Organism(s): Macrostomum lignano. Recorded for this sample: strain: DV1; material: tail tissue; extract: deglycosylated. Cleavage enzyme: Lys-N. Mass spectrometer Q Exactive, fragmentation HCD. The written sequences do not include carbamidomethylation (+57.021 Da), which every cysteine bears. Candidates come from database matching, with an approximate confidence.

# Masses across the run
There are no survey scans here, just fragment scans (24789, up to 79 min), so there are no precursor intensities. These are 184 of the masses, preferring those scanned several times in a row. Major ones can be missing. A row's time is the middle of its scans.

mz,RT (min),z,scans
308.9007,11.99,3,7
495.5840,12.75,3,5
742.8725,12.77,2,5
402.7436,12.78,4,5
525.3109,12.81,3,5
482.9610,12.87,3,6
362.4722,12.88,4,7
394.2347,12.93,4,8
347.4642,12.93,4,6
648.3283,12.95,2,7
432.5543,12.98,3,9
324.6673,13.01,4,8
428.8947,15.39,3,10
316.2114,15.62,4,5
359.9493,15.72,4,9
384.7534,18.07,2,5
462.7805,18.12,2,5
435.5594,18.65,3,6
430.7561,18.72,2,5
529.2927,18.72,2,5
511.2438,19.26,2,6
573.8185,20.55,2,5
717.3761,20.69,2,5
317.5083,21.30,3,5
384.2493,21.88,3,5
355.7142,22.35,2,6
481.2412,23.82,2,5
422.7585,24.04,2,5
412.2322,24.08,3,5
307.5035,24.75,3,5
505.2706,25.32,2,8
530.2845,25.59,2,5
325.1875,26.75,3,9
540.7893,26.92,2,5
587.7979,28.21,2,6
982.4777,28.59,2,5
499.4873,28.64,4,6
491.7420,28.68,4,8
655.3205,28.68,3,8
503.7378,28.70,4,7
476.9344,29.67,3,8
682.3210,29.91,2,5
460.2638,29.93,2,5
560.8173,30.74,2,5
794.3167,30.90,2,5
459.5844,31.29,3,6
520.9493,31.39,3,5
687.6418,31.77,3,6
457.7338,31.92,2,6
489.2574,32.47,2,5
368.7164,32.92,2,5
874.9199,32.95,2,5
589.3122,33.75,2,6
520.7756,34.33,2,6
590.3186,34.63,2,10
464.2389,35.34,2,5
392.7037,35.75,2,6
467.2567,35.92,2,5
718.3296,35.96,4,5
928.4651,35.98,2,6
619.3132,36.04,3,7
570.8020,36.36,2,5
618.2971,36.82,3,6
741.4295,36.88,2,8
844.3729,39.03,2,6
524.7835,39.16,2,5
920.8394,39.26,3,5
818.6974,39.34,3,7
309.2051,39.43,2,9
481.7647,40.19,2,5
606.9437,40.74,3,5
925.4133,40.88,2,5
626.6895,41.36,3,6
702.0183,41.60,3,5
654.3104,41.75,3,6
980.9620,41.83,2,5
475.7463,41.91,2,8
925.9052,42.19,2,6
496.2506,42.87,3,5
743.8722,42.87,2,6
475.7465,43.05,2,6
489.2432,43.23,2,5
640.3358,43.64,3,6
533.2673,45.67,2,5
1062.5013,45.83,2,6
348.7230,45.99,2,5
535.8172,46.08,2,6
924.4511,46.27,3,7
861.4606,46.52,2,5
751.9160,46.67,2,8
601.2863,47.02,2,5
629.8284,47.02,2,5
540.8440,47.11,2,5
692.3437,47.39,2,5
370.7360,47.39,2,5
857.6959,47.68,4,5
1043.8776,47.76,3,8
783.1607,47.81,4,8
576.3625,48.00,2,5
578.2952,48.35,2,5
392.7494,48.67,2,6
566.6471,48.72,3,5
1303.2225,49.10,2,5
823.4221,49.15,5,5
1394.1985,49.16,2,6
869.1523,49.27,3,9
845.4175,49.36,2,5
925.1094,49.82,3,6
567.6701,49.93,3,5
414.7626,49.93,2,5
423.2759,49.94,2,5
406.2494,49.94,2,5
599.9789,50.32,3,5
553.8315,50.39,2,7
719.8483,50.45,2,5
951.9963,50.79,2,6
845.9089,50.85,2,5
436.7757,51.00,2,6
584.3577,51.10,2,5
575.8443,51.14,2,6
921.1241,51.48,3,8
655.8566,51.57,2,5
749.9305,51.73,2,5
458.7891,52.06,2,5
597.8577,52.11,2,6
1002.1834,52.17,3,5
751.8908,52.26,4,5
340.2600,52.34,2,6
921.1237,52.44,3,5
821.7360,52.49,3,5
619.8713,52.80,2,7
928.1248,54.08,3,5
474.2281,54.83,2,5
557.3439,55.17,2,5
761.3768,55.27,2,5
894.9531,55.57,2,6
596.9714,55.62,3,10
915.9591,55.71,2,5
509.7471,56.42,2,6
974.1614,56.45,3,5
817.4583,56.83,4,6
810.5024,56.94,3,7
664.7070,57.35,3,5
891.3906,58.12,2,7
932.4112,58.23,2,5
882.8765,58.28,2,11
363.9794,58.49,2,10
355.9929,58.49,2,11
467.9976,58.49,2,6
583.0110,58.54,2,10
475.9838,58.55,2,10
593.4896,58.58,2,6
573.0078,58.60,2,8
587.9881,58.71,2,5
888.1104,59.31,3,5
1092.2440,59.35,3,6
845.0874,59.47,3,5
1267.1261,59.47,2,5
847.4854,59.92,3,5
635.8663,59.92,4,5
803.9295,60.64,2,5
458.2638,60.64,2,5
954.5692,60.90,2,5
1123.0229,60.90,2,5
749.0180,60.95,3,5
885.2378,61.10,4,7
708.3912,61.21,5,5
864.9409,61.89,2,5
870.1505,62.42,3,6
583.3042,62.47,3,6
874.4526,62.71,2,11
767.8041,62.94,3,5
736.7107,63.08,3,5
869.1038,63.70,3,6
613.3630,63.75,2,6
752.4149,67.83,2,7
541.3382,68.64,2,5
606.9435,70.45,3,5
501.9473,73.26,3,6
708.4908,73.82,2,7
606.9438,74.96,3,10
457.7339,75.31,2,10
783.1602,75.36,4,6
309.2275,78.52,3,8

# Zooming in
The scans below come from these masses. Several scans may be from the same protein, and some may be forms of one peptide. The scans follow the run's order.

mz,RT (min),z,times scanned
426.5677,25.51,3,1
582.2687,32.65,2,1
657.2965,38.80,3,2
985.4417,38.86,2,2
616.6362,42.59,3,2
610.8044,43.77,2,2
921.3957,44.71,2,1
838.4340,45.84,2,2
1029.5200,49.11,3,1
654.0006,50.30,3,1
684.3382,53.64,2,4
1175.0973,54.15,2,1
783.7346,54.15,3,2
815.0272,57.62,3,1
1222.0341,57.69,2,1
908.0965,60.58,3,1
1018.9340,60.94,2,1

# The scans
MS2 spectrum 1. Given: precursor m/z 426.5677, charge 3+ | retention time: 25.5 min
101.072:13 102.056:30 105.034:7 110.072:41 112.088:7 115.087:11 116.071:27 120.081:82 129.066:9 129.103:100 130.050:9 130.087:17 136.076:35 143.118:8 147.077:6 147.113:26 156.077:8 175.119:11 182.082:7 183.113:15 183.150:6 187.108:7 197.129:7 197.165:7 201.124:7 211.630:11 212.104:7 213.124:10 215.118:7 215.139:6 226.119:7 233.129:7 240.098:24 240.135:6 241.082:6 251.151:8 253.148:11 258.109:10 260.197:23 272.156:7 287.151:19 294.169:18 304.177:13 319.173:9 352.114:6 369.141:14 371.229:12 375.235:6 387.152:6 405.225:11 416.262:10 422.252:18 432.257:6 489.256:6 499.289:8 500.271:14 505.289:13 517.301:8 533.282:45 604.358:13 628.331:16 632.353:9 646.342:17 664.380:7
What each peak is: Q immonium at 101.07, E immonium at 102.06, R-NH3 immonium at 112.09, F immonium at 120.08, y1-H2O+ at 129.10, y1-NH3+ at 130.09, y1+ at 147.11, y2+ at 260.20, b2-NH3+ at 287.15, b2+ at 304.18, internal EQE-H2O at 369.14, y3-H2O+ at 371.23, internal EQE at 387.15, b3+ at 405.23, y4-H2O+ at 499.29, y4-NH3+ at 500.27, a4+ at 505.29, y4+ at 517.30, b4+ at 533.28, a5+ at 604.36, y5-H2O+ at 628.33, b5+ at 632.35, y5+ at 646.34
Suggested sequence: FRTQVEQELK
Confidence in the match: almost certain
Source protein: 14-3-3 protein epsilon (BOX15_Mlig008769g1, A0A267H384)

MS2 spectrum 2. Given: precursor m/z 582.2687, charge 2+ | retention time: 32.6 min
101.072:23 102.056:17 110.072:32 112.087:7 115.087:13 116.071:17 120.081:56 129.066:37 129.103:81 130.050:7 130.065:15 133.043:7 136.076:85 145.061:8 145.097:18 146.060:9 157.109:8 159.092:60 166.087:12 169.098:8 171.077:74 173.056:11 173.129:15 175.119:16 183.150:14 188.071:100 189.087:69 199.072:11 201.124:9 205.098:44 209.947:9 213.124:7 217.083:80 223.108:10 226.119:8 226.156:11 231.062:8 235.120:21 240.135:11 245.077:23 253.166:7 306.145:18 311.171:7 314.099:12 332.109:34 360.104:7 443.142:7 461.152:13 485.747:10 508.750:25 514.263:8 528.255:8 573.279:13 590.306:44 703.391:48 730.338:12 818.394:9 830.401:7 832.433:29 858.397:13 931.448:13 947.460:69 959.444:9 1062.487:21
What each peak is: Q immonium at 101.07, E immonium at 102.06, R-NH3 immonium at 112.09, W immonium at 159.09, a2+ at 189.09, b2-H2O+ at 199.07, y1+ at 205.10, b2+ at 217.08, internal DD at 231.06, internal DE at 245.08, y2+ at 306.15, b3-H2O+ at 314.10, b3+ at 332.11, internal DDE at 360.10, b4-H2O+ at 443.14, b4+ at 461.15, internal DEIR at 514.26, y4-NH3+ at 573.28, y4+ at 590.31, y5+ at 703.39, b6+ at 730.34, a7+ at 830.40, y6+ at 832.43, b7+ at 858.40, a8+ at 931.45, y7+ at 947.46, b8+ at 959.44, y8+ at 1062.49
Suggested sequence: TDDEIRQTW
Confidence in the match: almost certain
Source protein: Uncharacterized protein (BOX15_Mlig010589g1, A0A267DI56)

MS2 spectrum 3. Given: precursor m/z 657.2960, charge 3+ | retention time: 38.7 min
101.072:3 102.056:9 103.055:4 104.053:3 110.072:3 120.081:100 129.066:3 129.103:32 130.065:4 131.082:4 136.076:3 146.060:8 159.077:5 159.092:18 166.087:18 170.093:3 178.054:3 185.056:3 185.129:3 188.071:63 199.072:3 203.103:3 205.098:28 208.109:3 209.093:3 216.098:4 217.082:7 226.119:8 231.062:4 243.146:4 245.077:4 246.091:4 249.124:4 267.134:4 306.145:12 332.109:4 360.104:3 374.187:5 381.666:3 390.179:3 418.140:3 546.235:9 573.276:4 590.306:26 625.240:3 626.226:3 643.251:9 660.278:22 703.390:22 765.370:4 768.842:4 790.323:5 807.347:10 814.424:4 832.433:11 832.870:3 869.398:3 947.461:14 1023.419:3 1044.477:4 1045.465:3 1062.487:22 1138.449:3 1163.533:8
Relative to scan 2, the neutral mass is about 806.34 Da heavier. The peaks in common include that scan's y1+, y2+, y4+, y5+, y6+, y7+ and y8+. Moved by the same mass: that scan's b2+ to 1023.42 (b9+ here), b3+ to 1138.45 (b10+ here).
What each peak is: Q immonium at 101.07, E immonium at 102.06, M immonium at 104.05, F immonium at 120.08, W immonium at 159.09, internal TD-H2O at 199.07, y1+ at 205.10, internal TD at 217.08, b2-NH3+ at 226.12, internal DD at 231.06, b2+ at 243.15, internal DE at 245.08, internal NM at 246.09, internal FT at 249.12, y2+ at 306.15, internal TDD at 332.11, internal DDE at 360.10, b3+ at 374.19, internal NMGD at 418.14, b5+ at 546.24, y4-NH3+ at 573.28, y4+ at 590.31, b11-H2O++ at 625.24, b6-NH3+ at 643.25, b6+ at 660.28, y5+ at 703.39, b13++ at 768.84, b7-NH3+ at 790.32, b7+ at 807.35, y6-H2O+ at 814.42, y6+ at 832.43, b14++ at 832.87, y7+ at 947.46, b9+ at 1023.42, y8-H2O+ at 1044.48, y8-NH3+ at 1045.47, y8+ at 1062.49, b10+ at 1138.45, y9+ at 1163.53
Suggested sequence: KNMGDNFTDDEIRQTW
Confidence in the match: almost certain
Source protein: Uncharacterized protein (BOX15_Mlig010589g1, A0A267DI56)

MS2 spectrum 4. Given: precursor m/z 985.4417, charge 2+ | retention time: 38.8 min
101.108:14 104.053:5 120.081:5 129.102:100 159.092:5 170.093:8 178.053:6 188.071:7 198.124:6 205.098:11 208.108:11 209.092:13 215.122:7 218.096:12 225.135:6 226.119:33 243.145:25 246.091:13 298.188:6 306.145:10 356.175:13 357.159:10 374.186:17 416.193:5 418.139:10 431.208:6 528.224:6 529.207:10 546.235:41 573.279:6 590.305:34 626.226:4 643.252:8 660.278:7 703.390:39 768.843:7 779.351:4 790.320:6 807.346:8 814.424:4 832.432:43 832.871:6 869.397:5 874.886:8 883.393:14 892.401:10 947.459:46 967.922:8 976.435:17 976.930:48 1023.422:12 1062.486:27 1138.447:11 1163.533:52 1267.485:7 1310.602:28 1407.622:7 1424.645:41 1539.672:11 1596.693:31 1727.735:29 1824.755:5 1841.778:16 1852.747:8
The same neutral mass as scan 3, in a different charge state and at about the same time. Shared peaks include scan 3's y1+, y2+, y4+, y5+, y6+, y7+, y8+ and y9+.
What each peak is: a1+ at 101.11, M immonium at 104.05, F immonium at 120.08, W immonium at 159.09, y1+ at 205.10, internal NM-CO at 218.10, b2-H2O+ at 225.14, b2-NH3+ at 226.12, b2+ at 243.15, internal NM at 246.09, y2+ at 306.15, b3-H2O+ at 356.18, b3-NH3+ at 357.16, b3+ at 374.19, y3-H2O+ at 416.19, internal NMGD at 418.14, b4+ at 431.21, b5-H2O+ at 528.22, b5-NH3+ at 529.21, b5+ at 546.24, y4-NH3+ at 573.28, y4+ at 590.31, b6-NH3+ at 643.25, b6+ at 660.28, y5+ at 703.39, b13++ at 768.84, a7+ at 779.35, b7-NH3+ at 790.32, b7+ at 807.35, y6-H2O+ at 814.42, y6+ at 832.43, b14++ at 832.87, b15-NH3++ at 874.89, b15++ at 883.39, y7+ at 947.46, prec-H2O++ at 976.44, prec-NH3++ at 976.93, b9+ at 1023.42, y8+ at 1062.49, b10+ at 1138.45, y9+ at 1163.53, b11+ at 1267.49, y10+ at 1310.60, y11-NH3+ at 1407.62, y11+ at 1424.65, y12+ at 1539.67, y13+ at 1596.69, y14+ at 1727.74, y15-NH3+ at 1824.76, y15+ at 1841.78
Suggested sequence: KNMGDNFTDDEIRQTW
Confidence in the match: almost certain
Source protein: Uncharacterized protein (BOX15_Mlig010589g1, A0A267DI56)

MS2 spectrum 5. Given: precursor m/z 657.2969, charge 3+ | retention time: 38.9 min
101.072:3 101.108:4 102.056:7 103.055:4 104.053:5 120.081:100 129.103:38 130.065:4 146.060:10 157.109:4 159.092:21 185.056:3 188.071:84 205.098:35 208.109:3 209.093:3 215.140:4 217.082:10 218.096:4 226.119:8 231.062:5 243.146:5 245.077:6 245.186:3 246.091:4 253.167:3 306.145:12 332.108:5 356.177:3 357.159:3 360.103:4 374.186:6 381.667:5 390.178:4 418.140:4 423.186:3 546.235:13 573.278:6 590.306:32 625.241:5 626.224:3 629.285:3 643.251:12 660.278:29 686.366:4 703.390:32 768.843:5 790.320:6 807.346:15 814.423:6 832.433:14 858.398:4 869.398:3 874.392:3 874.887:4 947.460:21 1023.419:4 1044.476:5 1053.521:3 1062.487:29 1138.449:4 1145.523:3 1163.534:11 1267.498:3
Same neutral mass as scan 4, at another charge and at about the same time. The peaks in common include that scan's y1+, y2+, y4+, y5+, y6+, y7+, y8+ and y9+.
What each peak is: Q immonium at 101.07, a1+ at 101.11, E immonium at 102.06, M immonium at 104.05, F immonium at 120.08, W immonium at 159.09, y1+ at 205.10, internal TD at 217.08, internal NM-CO at 218.10, b2-NH3+ at 226.12, internal DD at 231.06, b2+ at 243.15, internal DE at 245.08, internal NM at 246.09, y2+ at 306.15, internal TDD at 332.11, b3-H2O+ at 356.18, b3-NH3+ at 357.16, internal DDE at 360.10, b3+ at 374.19, internal NMGD at 418.14, b5+ at 546.24, y4-NH3+ at 573.28, y4+ at 590.31, b11-H2O++ at 625.24, b6-NH3+ at 643.25, b6+ at 660.28, y5-NH3+ at 686.37, y5+ at 703.39, b13++ at 768.84, b7-NH3+ at 790.32, b7+ at 807.35, y6-H2O+ at 814.42, y6+ at 832.43, b15-H2O++ at 874.39, b15-NH3++ at 874.89, y7+ at 947.46, b9+ at 1023.42, y8-H2O+ at 1044.48, y8+ at 1062.49, b10+ at 1138.45, y9-H2O+ at 1145.52, y9+ at 1163.53, b11+ at 1267.50
Suggested sequence: KNMGDNFTDDEIRQTW
Confidence in the match: almost certain
Source protein: Uncharacterized protein (BOX15_Mlig010589g1, A0A267DI56)

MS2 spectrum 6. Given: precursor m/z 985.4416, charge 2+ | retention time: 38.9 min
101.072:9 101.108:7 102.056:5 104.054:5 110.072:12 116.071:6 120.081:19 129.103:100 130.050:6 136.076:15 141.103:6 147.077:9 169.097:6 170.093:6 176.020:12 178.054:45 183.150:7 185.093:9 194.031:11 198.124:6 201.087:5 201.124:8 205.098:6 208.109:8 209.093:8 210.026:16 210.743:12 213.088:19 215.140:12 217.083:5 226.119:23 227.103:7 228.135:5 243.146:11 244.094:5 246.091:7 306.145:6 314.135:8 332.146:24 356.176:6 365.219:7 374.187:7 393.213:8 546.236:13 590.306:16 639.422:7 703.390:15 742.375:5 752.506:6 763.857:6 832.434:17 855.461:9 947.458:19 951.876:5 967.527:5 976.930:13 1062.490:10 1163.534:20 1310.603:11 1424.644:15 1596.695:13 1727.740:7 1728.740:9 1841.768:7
Same precursor as scan 4 and at about the same time. The peaks in common include that scan's y7+, y8+, y9+, y10+, y11+, y13+, y14+ and y15+.
What each peak is: Q immonium at 101.07, a1+ at 101.11, E immonium at 102.06, M immonium at 104.05, F immonium at 120.08, y1+ at 205.10, b2-NH3+ at 226.12, b2+ at 243.15, y2+ at 306.15, b3-H2O+ at 356.18, b3+ at 374.19, b5+ at 546.24, y4+ at 590.31, y5+ at 703.39, y6+ at 832.43, y7+ at 947.46, prec-NH3++ at 976.93, y8+ at 1062.49, y9+ at 1163.53, y10+ at 1310.60, y11+ at 1424.64, y13+ at 1596.70, y14+ at 1727.74, y14+ iso1 at 1728.74, y15+ at 1841.77
Suggested sequence: KNMGDNFTDDEIRQTW
Confidence in the match: almost certain
Source protein: Uncharacterized protein (BOX15_Mlig010589g1, A0A267DI56)

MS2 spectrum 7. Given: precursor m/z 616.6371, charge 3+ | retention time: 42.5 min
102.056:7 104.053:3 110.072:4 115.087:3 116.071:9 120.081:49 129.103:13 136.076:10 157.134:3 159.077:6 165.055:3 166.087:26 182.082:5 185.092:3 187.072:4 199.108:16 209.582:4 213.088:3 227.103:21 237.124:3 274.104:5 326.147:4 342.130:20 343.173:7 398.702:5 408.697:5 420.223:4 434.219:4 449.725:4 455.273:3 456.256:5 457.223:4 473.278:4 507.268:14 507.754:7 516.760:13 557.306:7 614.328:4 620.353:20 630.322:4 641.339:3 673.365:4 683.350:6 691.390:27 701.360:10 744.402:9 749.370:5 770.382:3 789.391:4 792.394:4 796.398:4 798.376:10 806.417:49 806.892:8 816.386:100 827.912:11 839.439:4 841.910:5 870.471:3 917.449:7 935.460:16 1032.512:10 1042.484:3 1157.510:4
What each peak is: E immonium at 102.06, F immonium at 120.08, a2+ at 159.08, y1+ at 166.09, internal DP-CO at 185.09, b2+ at 187.07, internal PE-CO at 199.11, internal DP at 213.09, internal PE at 227.10, y2+ at 237.12, b3-NH3+ at 326.15, internal DPE at 342.13, b3+ at 343.17, b8++ at 408.70, internal ALRN at 455.27, b4+ at 456.26, b9++ at 457.22, y4+ at 507.27, y9-H2O++ at 507.75, y9++ at 516.76, b5+ at 557.31, b6+ at 614.33, y5+ at 620.35, a7+ at 673.37, b7-H2O+ at 683.35, y6+ at 691.39, b7+ at 701.36, b14++ at 749.37, y7-NH3+ at 789.39, b8-H2O+ at 798.38, y7+ at 806.42, b8+ at 816.39, b16++ at 841.91, y8-H2O+ at 917.45, y8+ at 935.46, y9+ at 1032.51, b10+ at 1042.48, b11+ at 1157.51
Suggested sequence: GERLTGSDPEDALRNAF
Confidence in the match: almost certain
Source protein: Uncharacterized protein (BOX15_Mlig010589g1, A0A267DI56)

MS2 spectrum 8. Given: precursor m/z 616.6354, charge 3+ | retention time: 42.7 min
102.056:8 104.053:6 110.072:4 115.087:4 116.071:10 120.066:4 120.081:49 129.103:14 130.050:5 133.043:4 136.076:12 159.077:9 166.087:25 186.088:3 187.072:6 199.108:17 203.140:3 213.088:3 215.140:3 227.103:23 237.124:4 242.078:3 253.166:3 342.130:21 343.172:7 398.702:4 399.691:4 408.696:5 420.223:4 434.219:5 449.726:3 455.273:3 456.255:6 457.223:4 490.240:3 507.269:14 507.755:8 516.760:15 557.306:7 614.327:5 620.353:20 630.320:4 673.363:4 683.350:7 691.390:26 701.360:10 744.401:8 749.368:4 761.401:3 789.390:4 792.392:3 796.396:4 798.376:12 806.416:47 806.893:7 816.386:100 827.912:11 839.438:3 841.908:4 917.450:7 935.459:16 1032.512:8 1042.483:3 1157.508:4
Same precursor as scan 7 and at about the same time. Shared peaks include scan 7's y2+, y4+, y5+, y6+, y7+, y8+, y9+ and y9++.
What each peak is: E immonium at 102.06, F immonium at 120.08, a2+ at 159.08, y1+ at 166.09, internal NA at 186.09, b2+ at 187.07, internal PE-CO at 199.11, internal DP at 213.09, internal LT at 215.14, internal PE at 227.10, y2+ at 237.12, internal DPE at 342.13, b3+ at 343.17, b8-H2O++ at 399.69, b8++ at 408.70, internal ALRN at 455.27, b4+ at 456.26, b9++ at 457.22, y4-NH3+ at 490.24, y4+ at 507.27, y9-H2O++ at 507.76, y9++ at 516.76, b5+ at 557.31, b6+ at 614.33, y5+ at 620.35, a7+ at 673.36, b7-H2O+ at 683.35, y6+ at 691.39, b7+ at 701.36, b14++ at 749.37, y7-NH3+ at 789.39, b8-H2O+ at 798.38, y7+ at 806.42, b8+ at 816.39, b16++ at 841.91, y8-H2O+ at 917.45, y8+ at 935.46, y9+ at 1032.51, b10+ at 1042.48, b11+ at 1157.51
Suggested sequence: GERLTGSDPEDALRNAF
Confidence in the match: almost certain
Source protein: Uncharacterized protein (BOX15_Mlig010589g1, A0A267DI56)

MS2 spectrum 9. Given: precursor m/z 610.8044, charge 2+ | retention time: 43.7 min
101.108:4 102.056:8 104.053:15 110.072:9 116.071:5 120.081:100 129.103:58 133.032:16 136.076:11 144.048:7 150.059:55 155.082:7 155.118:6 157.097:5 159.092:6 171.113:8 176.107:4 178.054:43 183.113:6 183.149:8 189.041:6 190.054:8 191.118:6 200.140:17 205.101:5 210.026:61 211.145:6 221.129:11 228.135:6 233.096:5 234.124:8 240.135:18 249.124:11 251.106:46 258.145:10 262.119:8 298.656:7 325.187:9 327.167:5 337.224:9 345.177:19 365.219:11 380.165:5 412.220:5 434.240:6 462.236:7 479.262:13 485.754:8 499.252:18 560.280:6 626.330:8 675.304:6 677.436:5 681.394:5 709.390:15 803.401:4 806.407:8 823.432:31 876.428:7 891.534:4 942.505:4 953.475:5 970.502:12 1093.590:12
What each peak is: a1+ at 101.11, E immonium at 102.06, M immonium at 104.05, F immonium at 120.08, y1+ at 150.06, internal PG at 155.08, internal PL-CO at 183.15, internal LN-CO at 200.14, internal PL at 211.15, internal FT-CO at 221.13, internal LN at 228.14, y2-H2O+ at 233.10, internal NF-CO at 234.12, b2-H2O+ at 240.14, internal FT at 249.12, y2+ at 251.11, b2+ at 258.15, internal NF at 262.12, b6++ at 298.66, internal PLN at 325.19, b3-H2O+ at 327.17, b3+ at 345.18, internal PGPL at 365.22, y3-H2O+ at 380.17, b8++ at 412.22, internal PGPLN at 479.26, b9++ at 485.75, b5+ at 499.25, internal PGPLNF at 626.33, a7+ at 681.39, b7+ at 709.39, b8-NH3+ at 806.41, b8+ at 823.43, y8+ at 876.43, a9+ at 942.51, b9-NH3+ at 953.48, b9+ at 970.50
Suggested sequence: KESPGPLNFTM
Confidence in the match: almost certain
Source protein: Uncharacterized protein (BOX15_Mlig010589g1, A0A267DI56)

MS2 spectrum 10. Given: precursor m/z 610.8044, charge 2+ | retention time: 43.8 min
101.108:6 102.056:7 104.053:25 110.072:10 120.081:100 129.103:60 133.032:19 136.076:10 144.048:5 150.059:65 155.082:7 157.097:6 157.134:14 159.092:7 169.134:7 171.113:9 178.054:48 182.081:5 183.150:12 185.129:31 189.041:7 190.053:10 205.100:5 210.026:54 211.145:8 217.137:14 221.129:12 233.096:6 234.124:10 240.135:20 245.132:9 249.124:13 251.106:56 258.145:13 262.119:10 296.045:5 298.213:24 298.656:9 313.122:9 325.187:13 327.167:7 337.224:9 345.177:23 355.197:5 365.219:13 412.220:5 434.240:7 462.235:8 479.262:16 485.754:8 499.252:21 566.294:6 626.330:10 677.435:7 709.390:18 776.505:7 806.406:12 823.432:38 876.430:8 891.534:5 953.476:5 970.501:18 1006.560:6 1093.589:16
Same precursor as scan 9 and at about the same time. The peaks in common include scan 9's b7+, b8+, b8++, b9+, b9++, y1+, y2+ and y8+.
What each peak is: a1+ at 101.11, E immonium at 102.06, M immonium at 104.05, F immonium at 120.08, y1+ at 150.06, internal PG at 155.08, internal PL-CO at 183.15, internal PL at 211.15, internal FT-CO at 221.13, y2-H2O+ at 233.10, internal NF-CO at 234.12, b2-H2O+ at 240.14, internal FT at 249.12, y2+ at 251.11, b2+ at 258.15, internal NF at 262.12, b6++ at 298.66, internal PLN at 325.19, b3-H2O+ at 327.17, b3+ at 345.18, b7++ at 355.20, internal PGPL at 365.22, b8++ at 412.22, internal PGPLN at 479.26, b9++ at 485.75, b5+ at 499.25, internal PGPLNF at 626.33, b7+ at 709.39, b8-NH3+ at 806.41, b8+ at 823.43, y8+ at 876.43, b9-NH3+ at 953.48, b9+ at 970.50
Suggested sequence: KESPGPLNFTM
Confidence in the match: almost certain
Source protein: Uncharacterized protein (BOX15_Mlig010589g1, A0A267DI56)

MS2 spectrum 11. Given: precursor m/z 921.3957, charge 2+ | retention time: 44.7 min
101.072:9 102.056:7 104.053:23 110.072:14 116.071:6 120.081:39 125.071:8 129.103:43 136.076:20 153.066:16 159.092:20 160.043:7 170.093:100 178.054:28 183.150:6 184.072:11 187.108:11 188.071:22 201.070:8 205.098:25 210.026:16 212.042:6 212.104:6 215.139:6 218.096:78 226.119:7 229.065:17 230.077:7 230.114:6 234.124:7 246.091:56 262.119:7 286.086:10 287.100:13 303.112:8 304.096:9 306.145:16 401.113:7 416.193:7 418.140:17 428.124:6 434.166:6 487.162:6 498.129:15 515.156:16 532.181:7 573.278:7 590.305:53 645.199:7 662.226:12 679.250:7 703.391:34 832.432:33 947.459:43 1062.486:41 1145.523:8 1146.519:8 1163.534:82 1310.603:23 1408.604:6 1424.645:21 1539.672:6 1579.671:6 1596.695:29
Compared with scan 3, the neutral mass is about 128.09 Da lighter. Shared peaks include scan 3's y1+, y2+, y4+, y5+, y6+, y7+, y8+ and y9+. Moved by the same mass: scan 3's b3+ to 246.09 (b2+ here), b5+ to 418.14 (b4+ here), b6+ to 532.18 (b5+ here), b7+ to 679.25 (b6+ here).
What each peak is: Q immonium at 101.07, E immonium at 102.06, M immonium at 104.05, F immonium at 120.08, W immonium at 159.09, y1+ at 205.10, internal QT-H2O at 212.10, a2+ at 218.10, b2-NH3+ at 229.07, internal DN at 230.08, internal QT at 230.11, internal NF-CO at 234.12, b2+ at 246.09, internal NF at 262.12, b3-NH3+ at 286.09, internal GDN at 287.10, b3+ at 303.11, internal MGD at 304.10, y2+ at 306.15, b4-NH3+ at 401.11, y3-H2O+ at 416.19, b4+ at 418.14, internal GDNF at 434.17, b5-NH3+ at 515.16, b5+ at 532.18, y4-NH3+ at 573.28, y4+ at 590.31, b6-NH3+ at 662.23, b6+ at 679.25, y5+ at 703.39, y6+ at 832.43, y7+ at 947.46, y8+ at 1062.49, y9-H2O+ at 1145.52, y9-H2O+ iso1 at 1146.52, y9+ at 1163.53, y10+ at 1310.60, y11+ at 1424.65, y12+ at 1539.67, y13-NH3+ at 1579.67, y13+ at 1596.70
Suggested sequence: NMGDNFTDDEIRQTW
Confidence in the match: almost certain
Source protein: Uncharacterized protein (BOX15_Mlig010589g1, A0A267DI56)

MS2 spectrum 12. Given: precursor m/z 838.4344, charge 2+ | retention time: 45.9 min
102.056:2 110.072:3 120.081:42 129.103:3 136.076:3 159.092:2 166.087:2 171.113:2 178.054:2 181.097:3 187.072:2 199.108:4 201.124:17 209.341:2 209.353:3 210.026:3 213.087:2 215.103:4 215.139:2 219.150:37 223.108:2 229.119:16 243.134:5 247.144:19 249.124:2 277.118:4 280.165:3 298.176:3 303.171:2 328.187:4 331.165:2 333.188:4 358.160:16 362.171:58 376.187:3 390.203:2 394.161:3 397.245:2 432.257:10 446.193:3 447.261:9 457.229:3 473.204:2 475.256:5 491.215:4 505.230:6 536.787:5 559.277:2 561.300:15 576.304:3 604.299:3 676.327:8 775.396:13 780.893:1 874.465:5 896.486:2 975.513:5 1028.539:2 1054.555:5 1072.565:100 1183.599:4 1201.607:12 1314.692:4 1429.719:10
What each peak is: none
Suggested sequence: unidentified

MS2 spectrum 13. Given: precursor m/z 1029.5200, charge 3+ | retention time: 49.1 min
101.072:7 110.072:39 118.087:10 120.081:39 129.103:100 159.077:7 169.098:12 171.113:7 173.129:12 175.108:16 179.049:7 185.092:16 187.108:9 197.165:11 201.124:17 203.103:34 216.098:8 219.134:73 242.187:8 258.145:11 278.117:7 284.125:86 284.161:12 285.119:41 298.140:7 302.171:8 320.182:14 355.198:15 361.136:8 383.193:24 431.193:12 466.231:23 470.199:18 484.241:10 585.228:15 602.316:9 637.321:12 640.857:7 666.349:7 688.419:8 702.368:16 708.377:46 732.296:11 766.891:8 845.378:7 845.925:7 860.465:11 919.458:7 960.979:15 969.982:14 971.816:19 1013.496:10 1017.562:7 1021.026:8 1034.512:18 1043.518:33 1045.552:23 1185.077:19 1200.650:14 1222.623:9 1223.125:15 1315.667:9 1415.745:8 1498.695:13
What each peak is: none
Suggested sequence: unassigned

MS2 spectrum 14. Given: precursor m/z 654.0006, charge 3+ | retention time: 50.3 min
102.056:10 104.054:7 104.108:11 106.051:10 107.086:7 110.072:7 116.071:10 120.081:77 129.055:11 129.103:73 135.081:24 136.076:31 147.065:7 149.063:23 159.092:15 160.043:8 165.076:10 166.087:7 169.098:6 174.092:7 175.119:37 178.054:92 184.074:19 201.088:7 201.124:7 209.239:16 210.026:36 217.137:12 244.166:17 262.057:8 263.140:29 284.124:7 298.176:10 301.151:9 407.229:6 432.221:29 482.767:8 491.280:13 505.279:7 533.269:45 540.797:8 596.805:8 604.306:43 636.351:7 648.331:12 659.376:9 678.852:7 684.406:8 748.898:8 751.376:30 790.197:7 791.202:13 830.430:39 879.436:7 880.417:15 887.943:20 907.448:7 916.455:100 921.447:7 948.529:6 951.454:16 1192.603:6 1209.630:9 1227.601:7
What each peak is: E immonium at 102.06, F immonium at 120.08, Y immonium at 136.08, b2-NH3+ at 169.10, y1+ at 175.12, internal AE at 201.09, b3-NH3+ at 284.12, b3+ at 301.15, y4+ at 432.22, b8++ at 505.28, y5+ at 533.27, b9++ at 540.80, b10-NH3++ at 596.81, y6+ at 604.31, prec-NH3+++ at 648.33, b11++ at 678.85, y13++ at 748.90, y7+ at 751.38, y14++ at 830.43, b7-NH3+ at 879.44, y8+ at 880.42, y15++ at 887.94, y16-H2O++ at 907.45, y16++ at 916.46, y9+ at 951.45, b10-NH3+ at 1192.60, b10+ at 1209.63, y11+ at 1227.60
Suggested sequence: KGDYLRYLAEFATGAER
Confidence in the match: highly likely
Source protein: 14-3-3 protein epsilon (BOX15_Mlig008769g1, A0A267H384)

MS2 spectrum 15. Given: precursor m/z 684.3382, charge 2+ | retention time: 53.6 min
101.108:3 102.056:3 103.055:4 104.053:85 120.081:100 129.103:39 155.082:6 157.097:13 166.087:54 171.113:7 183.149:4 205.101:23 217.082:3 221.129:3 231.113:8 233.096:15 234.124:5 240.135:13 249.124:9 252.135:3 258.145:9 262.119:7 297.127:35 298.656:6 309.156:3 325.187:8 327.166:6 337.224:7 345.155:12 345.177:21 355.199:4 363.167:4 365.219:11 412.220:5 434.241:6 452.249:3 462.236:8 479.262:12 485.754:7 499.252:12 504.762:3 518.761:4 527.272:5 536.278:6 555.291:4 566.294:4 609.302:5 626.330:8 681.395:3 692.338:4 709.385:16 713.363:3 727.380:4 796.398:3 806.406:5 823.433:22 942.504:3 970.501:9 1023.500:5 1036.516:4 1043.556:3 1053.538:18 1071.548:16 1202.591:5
Against scan 9, the neutral mass is about 147.07 Da heavier. The peaks in common include scan 9's b3+, b5+, b6++, b7+, b8+, b8++, b9+ and b9++. Moved by the same mass: that scan's y1+ to 297.13 (y2+ here), y8+ to 1023.50 (y9+ here).
What each peak is: a1+ at 101.11, E immonium at 102.06, M immonium at 104.05, F immonium at 120.08, internal PG at 155.08, y1+ at 166.09, internal TM-CO at 205.10, internal ES at 217.08, internal FT-CO at 221.13, internal FT-H2O at 231.11, internal TM at 233.10, internal NF-CO at 234.12, b2-H2O+ at 240.14, internal FT at 249.12, internal PGP at 252.14, b2+ at 258.15, internal NF at 262.12, y2+ at 297.13, b6++ at 298.66, internal PLN at 325.19, b3-H2O+ at 327.17, internal NFT-H2O at 345.16, b3+ at 345.18, b7++ at 355.20, internal NFT at 363.17, internal PGPL at 365.22, b8++ at 412.22, internal PGPLN at 479.26, b9++ at 485.75, b5+ at 499.25, b10-H2O++ at 527.27, b10++ at 536.28, internal PGPLNF at 626.33, a7+ at 681.40, b7+ at 709.39, b8-NH3+ at 806.41, b8+ at 823.43, a9+ at 942.50, b9+ at 970.50, y9+ at 1023.50, a10+ at 1043.56, b10-H2O+ at 1053.54, b10+ at 1071.55, b11+ at 1202.59
Suggested sequence: KESPGPLNFTMF
Confidence in the match: almost certain
Source protein: Uncharacterized protein (BOX15_Mlig010589g1, A0A267DI56)

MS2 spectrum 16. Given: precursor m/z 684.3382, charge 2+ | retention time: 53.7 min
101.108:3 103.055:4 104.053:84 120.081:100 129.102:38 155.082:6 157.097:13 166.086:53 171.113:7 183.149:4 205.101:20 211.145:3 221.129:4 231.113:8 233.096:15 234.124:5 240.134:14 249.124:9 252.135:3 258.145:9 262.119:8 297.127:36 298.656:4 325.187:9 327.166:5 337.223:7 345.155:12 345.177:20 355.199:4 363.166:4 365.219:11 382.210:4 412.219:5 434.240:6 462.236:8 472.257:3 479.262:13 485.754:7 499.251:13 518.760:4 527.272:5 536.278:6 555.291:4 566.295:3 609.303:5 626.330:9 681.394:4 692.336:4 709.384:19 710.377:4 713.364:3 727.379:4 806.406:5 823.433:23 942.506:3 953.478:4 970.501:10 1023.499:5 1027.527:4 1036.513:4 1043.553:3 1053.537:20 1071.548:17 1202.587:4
Same precursor as scan 15 and at about the same time. Shared peaks include scan 15's b9+, b9++, b10+, b10++, b11+, y1+, y2+ and y9+.
What each peak is: a1+ at 101.11, M immonium at 104.05, F immonium at 120.08, internal PG at 155.08, y1+ at 166.09, internal PL-CO at 183.15, internal TM-CO at 205.10, internal PL at 211.15, internal FT-CO at 221.13, internal FT-H2O at 231.11, internal TM at 233.10, internal NF-CO at 234.12, b2-H2O+ at 240.13, internal FT at 249.12, internal PGP at 252.14, b2+ at 258.15, internal NF at 262.12, y2+ at 297.13, b6++ at 298.66, internal PLN at 325.19, b3-H2O+ at 327.17, internal NFT-H2O at 345.16, b3+ at 345.18, b7++ at 355.20, internal NFT at 363.17, internal PGPL at 365.22, internal GPLN at 382.21, b8++ at 412.22, internal PLNF at 472.26, internal PGPLN at 479.26, b9++ at 485.75, b5+ at 499.25, b10-H2O++ at 527.27, b10++ at 536.28, internal PGPLNF at 626.33, a7+ at 681.39, b7+ at 709.38, b8-NH3+ at 806.41, b8+ at 823.43, a9+ at 942.51, b9-NH3+ at 953.48, b9+ at 970.50, y9+ at 1023.50, a10+ at 1043.55, b10-H2O+ at 1053.54, b10+ at 1071.55, b11+ at 1202.59
Suggested sequence: KESPGPLNFTMF
Confidence in the match: almost certain
Source protein: Uncharacterized protein (BOX15_Mlig010589g1, A0A267DI56)

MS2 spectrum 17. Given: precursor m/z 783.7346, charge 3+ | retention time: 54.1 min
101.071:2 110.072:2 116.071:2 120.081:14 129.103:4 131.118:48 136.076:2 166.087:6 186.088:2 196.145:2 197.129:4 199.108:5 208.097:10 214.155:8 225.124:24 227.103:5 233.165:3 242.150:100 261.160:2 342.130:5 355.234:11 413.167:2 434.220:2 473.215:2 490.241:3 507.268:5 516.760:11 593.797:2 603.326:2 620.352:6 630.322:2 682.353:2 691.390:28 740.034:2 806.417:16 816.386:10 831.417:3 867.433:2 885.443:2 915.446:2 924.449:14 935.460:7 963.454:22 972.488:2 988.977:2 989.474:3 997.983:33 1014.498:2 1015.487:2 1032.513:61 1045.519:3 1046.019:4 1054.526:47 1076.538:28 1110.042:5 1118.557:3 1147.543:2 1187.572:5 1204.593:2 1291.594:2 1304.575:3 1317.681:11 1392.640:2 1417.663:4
Relative to scan 7, this peptide measures about 501.29 Da heavier. Shared peaks include that scan's y1+, y4+, y5+, y6+, y7+, y8+, y9+ and y9++. Shifted by that mass: that scan's b8+ to 1317.68 (b12+ here).
What each peak is: Q immonium at 101.07, F immonium at 120.08, y1+ at 166.09, internal NA at 186.09, internal PE-CO at 199.11, a2+ at 214.16, b2-NH3+ at 225.12, internal PE at 227.10, internal IF-CO at 233.17, b2+ at 242.15, internal IF at 261.16, internal DPE at 342.13, b3+ at 355.23, internal PEDA at 413.17, y4-NH3+ at 490.24, y4+ at 507.27, y9++ at 516.76, y5-NH3+ at 603.33, y5+ at 620.35, internal PEDALR at 682.35, y6+ at 691.39, y7+ at 806.42, y15++ at 831.42, y17-H2O++ at 915.45, y17++ at 924.45, y8+ at 935.46, y18-H2O++ at 988.98, y18-NH3++ at 989.47, y18++ at 997.98, y9-H2O+ at 1014.50, y9-NH3+ at 1015.49, y9+ at 1032.51, y19-H2O++ at 1045.52, y19-NH3++ at 1046.02, y19++ at 1054.53, y20-NH3++ at 1110.04, y20++ at 1118.56, y10+ at 1147.54, y12+ at 1291.59, b12+ at 1317.68, y13+ at 1392.64
Suggested sequence: LQIFGERLTGSDPEDALRNAF
Confidence in the match: almost certain
Source protein: Uncharacterized protein (BOX15_Mlig010589g1, A0A267DI56)

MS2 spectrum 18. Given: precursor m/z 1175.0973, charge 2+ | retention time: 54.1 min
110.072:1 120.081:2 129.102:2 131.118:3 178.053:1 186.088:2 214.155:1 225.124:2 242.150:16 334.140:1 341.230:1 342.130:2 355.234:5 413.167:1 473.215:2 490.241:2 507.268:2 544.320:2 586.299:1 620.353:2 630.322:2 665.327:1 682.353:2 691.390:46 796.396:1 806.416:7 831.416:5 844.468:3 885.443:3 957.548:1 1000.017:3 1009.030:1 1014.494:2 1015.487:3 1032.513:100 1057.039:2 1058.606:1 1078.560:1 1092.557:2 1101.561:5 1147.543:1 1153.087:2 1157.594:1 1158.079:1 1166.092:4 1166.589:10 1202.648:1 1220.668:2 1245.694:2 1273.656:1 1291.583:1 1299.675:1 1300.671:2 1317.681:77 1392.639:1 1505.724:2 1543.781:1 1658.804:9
The same neutral mass as scan 17, at another charge and at about the same time. The peaks in common include scan 17's y5+, y6+, y7+, y9+, y10+, y12+, y13+ and y15++.
What each peak is: F immonium at 120.08, internal NA at 186.09, a2+ at 214.16, b2-NH3+ at 225.12, b2+ at 242.15, y3-NH3+ at 334.14, internal ALR at 341.23, internal DPE at 342.13, b3+ at 355.23, internal PEDA at 413.17, y4-NH3+ at 490.24, y4+ at 507.27, y5+ at 620.35, internal PEDALR at 682.35, y6+ at 691.39, y7+ at 806.42, y15++ at 831.42, b7+ at 844.47, b8+ at 957.55, b18++ at 1000.02, y9-H2O+ at 1014.49, y9-NH3+ at 1015.49, y9+ at 1032.51, b19++ at 1057.04, b9+ at 1058.61, b20++ at 1092.56, y10+ at 1147.54, prec-H2O++ at 1166.09, prec-NH3++ at 1166.59, b11+ at 1202.65, y12+ at 1291.58, b12-H2O+ at 1299.68, b12-H2O+ iso1 at 1300.67, b12+ at 1317.68, y13+ at 1392.64, y14+ at 1505.72, b14+ at 1543.78, b15+ at 1658.80
Suggested sequence: LQIFGERLTGSDPEDALRNAF
Confidence in the match: almost certain
Source protein: Uncharacterized protein (BOX15_Mlig010589g1, A0A267DI56)

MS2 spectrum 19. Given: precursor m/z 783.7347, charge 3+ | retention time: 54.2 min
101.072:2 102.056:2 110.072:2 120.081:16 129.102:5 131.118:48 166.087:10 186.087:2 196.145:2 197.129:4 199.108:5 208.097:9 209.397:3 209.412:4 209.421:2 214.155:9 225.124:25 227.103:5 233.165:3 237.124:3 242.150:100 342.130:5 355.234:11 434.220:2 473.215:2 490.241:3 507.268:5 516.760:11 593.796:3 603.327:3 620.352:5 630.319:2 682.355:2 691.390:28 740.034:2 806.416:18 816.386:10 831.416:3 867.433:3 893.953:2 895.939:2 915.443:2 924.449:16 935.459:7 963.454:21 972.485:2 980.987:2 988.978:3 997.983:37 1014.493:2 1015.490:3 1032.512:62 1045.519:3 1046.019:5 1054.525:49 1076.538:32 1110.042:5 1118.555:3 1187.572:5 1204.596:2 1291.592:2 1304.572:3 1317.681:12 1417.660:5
Same precursor as scan 17 and at about the same time. The peaks in common include that scan's y9+, y9++, y12+, y15++, y17++, y18++, y19++ and y20++.
What each peak is: Q immonium at 101.07, E immonium at 102.06, F immonium at 120.08, y1+ at 166.09, internal NA at 186.09, internal PE-CO at 199.11, a2+ at 214.16, b2-NH3+ at 225.12, internal PE at 227.10, y2+ at 237.12, b2+ at 242.15, internal DPE at 342.13, b3+ at 355.23, y4-NH3+ at 490.24, y4+ at 507.27, y9++ at 516.76, y5-NH3+ at 603.33, y5+ at 620.35, internal PEDALR at 682.36, y6+ at 691.39, y7+ at 806.42, y15++ at 831.42, y16++ at 895.94, y17-H2O++ at 915.44, y17++ at 924.45, y8+ at 935.46, y18-H2O++ at 988.98, y18++ at 997.98, y9-H2O+ at 1014.49, y9-NH3+ at 1015.49, y9+ at 1032.51, y19-H2O++ at 1045.52, y19-NH3++ at 1046.02, y19++ at 1054.53, y20-NH3++ at 1110.04, y20++ at 1118.56, y12+ at 1291.59, b12+ at 1317.68
Suggested sequence: LQIFGERLTGSDPEDALRNAF
Confidence in the match: almost certain
Source protein: Uncharacterized protein (BOX15_Mlig010589g1, A0A267DI56)

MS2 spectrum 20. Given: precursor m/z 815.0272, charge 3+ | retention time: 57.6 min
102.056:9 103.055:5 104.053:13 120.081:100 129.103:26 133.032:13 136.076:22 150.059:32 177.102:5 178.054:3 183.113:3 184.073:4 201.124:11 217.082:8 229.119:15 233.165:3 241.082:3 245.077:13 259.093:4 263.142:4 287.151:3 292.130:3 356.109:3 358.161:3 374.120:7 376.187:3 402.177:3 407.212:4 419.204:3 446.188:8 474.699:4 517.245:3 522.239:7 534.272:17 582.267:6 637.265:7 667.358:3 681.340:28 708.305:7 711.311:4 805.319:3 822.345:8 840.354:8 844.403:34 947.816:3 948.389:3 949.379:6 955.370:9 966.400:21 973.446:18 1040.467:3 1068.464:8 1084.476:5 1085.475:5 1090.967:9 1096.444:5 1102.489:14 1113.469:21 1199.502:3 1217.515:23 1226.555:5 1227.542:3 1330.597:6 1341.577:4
What each peak is: E immonium at 102.06, M immonium at 104.05, F immonium at 120.08, Y immonium at 136.08, y1+ at 150.06, internal LD-CO at 201.12, internal DE-CO at 217.08, internal LD at 229.12, internal EE-H2O at 241.08, internal DE at 245.08, internal EE at 259.09, y2+ at 263.14, internal SGF at 292.13, internal DEE-H2O at 356.11, internal LDE at 358.16, internal DEE at 374.12, internal FLD at 376.19, b3+ at 407.21, internal FRD at 419.20, b8-H2O++ at 446.19, b9-H2O++ at 474.70, y4-NH3+ at 517.25, b4+ at 522.24, y4+ at 534.27, internal YFRD at 582.27, b5+ at 637.27, y5+ at 681.34, b6+ at 708.31, b7-NH3+ at 805.32, b7+ at 822.35, y6+ at 844.40, b9-H2O+ at 948.39, b9-NH3+ at 949.38, b9+ at 966.40, y7+ at 973.45, y8-H2O+ at 1084.48, a10+ at 1085.48, b18++ at 1090.97, b10-NH3+ at 1096.44, y8+ at 1102.49, b10+ at 1113.47, y9-H2O+ at 1199.50, y9+ at 1217.52, b11+ at 1226.56, y10+ at 1330.60, b12+ at 1341.58
Suggested sequence: KMFDDANSGFLDEEYFRDLM
Confidence in the match: almost certain
Source protein: Uncharacterized protein (BOX15_Mlig010589g1, A0A267DI56)

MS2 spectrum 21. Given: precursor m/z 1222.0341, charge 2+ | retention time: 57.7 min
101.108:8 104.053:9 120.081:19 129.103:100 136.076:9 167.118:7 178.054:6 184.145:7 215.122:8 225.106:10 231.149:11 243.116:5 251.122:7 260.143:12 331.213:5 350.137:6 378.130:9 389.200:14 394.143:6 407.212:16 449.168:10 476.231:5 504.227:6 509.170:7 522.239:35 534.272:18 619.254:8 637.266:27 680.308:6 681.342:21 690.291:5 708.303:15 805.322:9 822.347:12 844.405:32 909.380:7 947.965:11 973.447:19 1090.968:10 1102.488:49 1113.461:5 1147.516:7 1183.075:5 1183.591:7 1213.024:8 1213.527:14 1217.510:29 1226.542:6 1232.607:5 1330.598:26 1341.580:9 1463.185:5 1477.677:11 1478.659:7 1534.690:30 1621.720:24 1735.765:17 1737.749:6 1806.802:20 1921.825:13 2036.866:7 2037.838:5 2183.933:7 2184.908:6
The same neutral mass as scan 20, at another charge and at about the same time. Recurring here: scan 20's b18++, y4+, y5+, y6+, y7+, y8+, y9+ and y10+.
What each peak is: a1+ at 101.11, M immonium at 104.05, F immonium at 120.08, Y immonium at 136.08, b2-NH3+ at 243.12, b2+ at 260.14, internal FDD at 378.13, b3-H2O+ at 389.20, internal MFD at 394.14, b3+ at 407.21, internal FDDA at 449.17, b4-H2O+ at 504.23, internal MFDD at 509.17, b4+ at 522.24, y4+ at 534.27, b5-H2O+ at 619.25, b5+ at 637.27, a6+ at 680.31, y5+ at 681.34, b6-H2O+ at 690.29, b6+ at 708.30, b7-NH3+ at 805.32, b7+ at 822.35, y6+ at 844.41, b8+ at 909.38, y7+ at 973.45, b18++ at 1090.97, y8+ at 1102.49, b10+ at 1113.46, b19++ at 1147.52, prec-H2O++ at 1213.02, prec-NH3++ at 1213.53, y9+ at 1217.51, b11+ at 1226.54, y10+ at 1330.60, b12+ at 1341.58, y11+ at 1477.68, y12+ at 1534.69, y13+ at 1621.72, y14+ at 1735.77, y15+ at 1806.80, y16+ at 1921.83, y17+ at 2036.87, y18+ at 2183.93
Suggested sequence: KMFDDANSGFLDEEYFRDLM
Confidence in the match: almost certain
Source protein: Uncharacterized protein (BOX15_Mlig010589g1, A0A267DI56)

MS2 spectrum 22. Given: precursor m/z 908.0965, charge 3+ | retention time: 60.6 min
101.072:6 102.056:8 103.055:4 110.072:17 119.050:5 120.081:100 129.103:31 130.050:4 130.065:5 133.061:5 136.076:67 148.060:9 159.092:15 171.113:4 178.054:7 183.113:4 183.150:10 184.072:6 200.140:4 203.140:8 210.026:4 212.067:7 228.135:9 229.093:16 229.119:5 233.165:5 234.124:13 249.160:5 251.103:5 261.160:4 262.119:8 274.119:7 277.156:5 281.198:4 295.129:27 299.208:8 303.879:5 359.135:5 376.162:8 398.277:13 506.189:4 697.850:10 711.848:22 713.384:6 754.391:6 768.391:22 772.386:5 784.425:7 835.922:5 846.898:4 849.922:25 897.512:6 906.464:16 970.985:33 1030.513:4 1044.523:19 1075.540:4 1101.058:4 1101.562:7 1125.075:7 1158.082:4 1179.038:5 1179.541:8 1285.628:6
What each peak is: Q immonium at 101.07, E immonium at 102.06, F immonium at 120.08, Y immonium at 136.08, W immonium at 159.09, y2+ at 203.14, b7+ at 772.39, b15++ at 846.90, b10+ at 1075.54, b20++ at 1179.04, b20++ iso1 at 1179.54
Suggested sequence: KIDKDGDGFVTQQEMYSWIDYIA
Confidence in the match: about even
Source protein: Reticulocalbin-3 (A0A1I8H5M9), if the peptide is right

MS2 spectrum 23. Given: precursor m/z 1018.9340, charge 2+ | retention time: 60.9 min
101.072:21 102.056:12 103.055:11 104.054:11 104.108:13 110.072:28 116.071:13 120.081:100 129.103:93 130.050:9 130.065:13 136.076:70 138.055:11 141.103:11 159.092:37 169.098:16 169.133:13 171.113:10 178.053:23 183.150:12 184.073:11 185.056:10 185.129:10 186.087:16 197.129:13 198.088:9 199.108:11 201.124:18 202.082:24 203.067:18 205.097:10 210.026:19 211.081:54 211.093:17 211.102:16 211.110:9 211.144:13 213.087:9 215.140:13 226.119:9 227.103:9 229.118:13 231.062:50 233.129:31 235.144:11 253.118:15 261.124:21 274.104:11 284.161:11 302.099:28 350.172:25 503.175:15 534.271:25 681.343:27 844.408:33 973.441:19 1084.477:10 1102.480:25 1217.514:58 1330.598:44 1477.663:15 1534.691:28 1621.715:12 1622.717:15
Compared with scan 21, this peptide measures about 406.20 Da lighter. Shared peaks include scan 21's y6+, y7+, y8+, y9+, y10+, y11+, y12+ and y13+. Shifted by that mass: that scan's b5+ to 231.06 (b2+ here), b6+ to 302.10 (b3+ here), b8+ to 503.18 (b5+ here).
What each peak is: E immonium at 102.06, M immonium at 104.05, F immonium at 120.08, Y immonium at 136.08, internal NS-H2O at 184.07, internal AN at 186.09, internal LD-CO at 201.12, internal NS at 202.08, a2+ at 203.07, internal GF at 205.10, internal LD at 229.12, b2+ at 231.06, a3+ at 274.10, b3+ at 302.10, b5+ at 503.18, y4+ at 534.27, y5+ at 681.34, y6+ at 844.41, y7+ at 973.44, y8-H2O+ at 1084.48, y8+ at 1102.48, y9+ at 1217.51, y10+ at 1330.60, y11+ at 1477.66, y12+ at 1534.69, y13+ at 1621.72, y13+ iso1 at 1622.72
Suggested sequence: DDANSGFLDEEYFRDLM
Confidence in the match: almost certain
Source protein: Uncharacterized protein (BOX15_Mlig010589g1, A0A267DI56)

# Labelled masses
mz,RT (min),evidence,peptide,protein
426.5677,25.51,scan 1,FRTQVEQELK,14-3-3 protein epsilon (A0A267H384)
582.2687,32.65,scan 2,TDDEIRQTW,Uncharacterized protein (A0A267DI56)
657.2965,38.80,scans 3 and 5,KNMGDNFTDDEIRQTW,Uncharacterized protein (A0A267DI56)
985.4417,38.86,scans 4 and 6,KNMGDNFTDDEIRQTW,Uncharacterized protein (A0A267DI56)
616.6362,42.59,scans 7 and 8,GERLTGSDPEDALRNAF,Uncharacterized protein (A0A267DI56)
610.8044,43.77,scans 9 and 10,KESPGPLNFTM,Uncharacterized protein (A0A267DI56)
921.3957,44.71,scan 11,NMGDNFTDDEIRQTW,Uncharacterized protein (A0A267DI56)
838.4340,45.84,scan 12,not assigned,-
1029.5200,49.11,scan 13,not assigned,-
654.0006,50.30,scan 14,KGDYLRYLAEFATGAER,14-3-3 protein epsilon (A0A267H384)
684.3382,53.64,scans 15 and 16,KESPGPLNFTMF,Uncharacterized protein (A0A267DI56)
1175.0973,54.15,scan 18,LQIFGERLTGSDPEDALRNAF,Uncharacterized protein (A0A267DI56)
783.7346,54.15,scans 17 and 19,LQIFGERLTGSDPEDALRNAF,Uncharacterized protein (A0A267DI56)
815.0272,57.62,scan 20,KMFDDANSGFLDEEYFRDLM,Uncharacterized protein (A0A267DI56)
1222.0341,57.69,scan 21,KMFDDANSGFLDEEYFRDLM,Uncharacterized protein (A0A267DI56)
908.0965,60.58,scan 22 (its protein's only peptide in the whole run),KIDKDGDGFVTQQEMYSWIDYIA (uncertain),"Reticulocalbin-3 (A0A1I8H5M9), if the peptide is right (rests on one peptide)"
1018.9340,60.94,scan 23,DDANSGFLDEEYFRDLM,Uncharacterized protein (A0A267DI56)

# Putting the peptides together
- Scans 1 and 14: 2 peptides of 14-3-3 protein epsilon (BOX15_Mlig008769g1, A0A267H384). These scans cover residues 87-96 and 127-143 of its 257 residues.
- Scans 2, 3, 4, 5, 6, 7, 8, 9, 10, 11, 15, 16, 17, 18, 19, 20, 21 and 23: 9 peptides of Uncharacterized protein (BOX15_Mlig010589g1, A0A267DI56). These scans cover residues 73-141 of its 167 residues.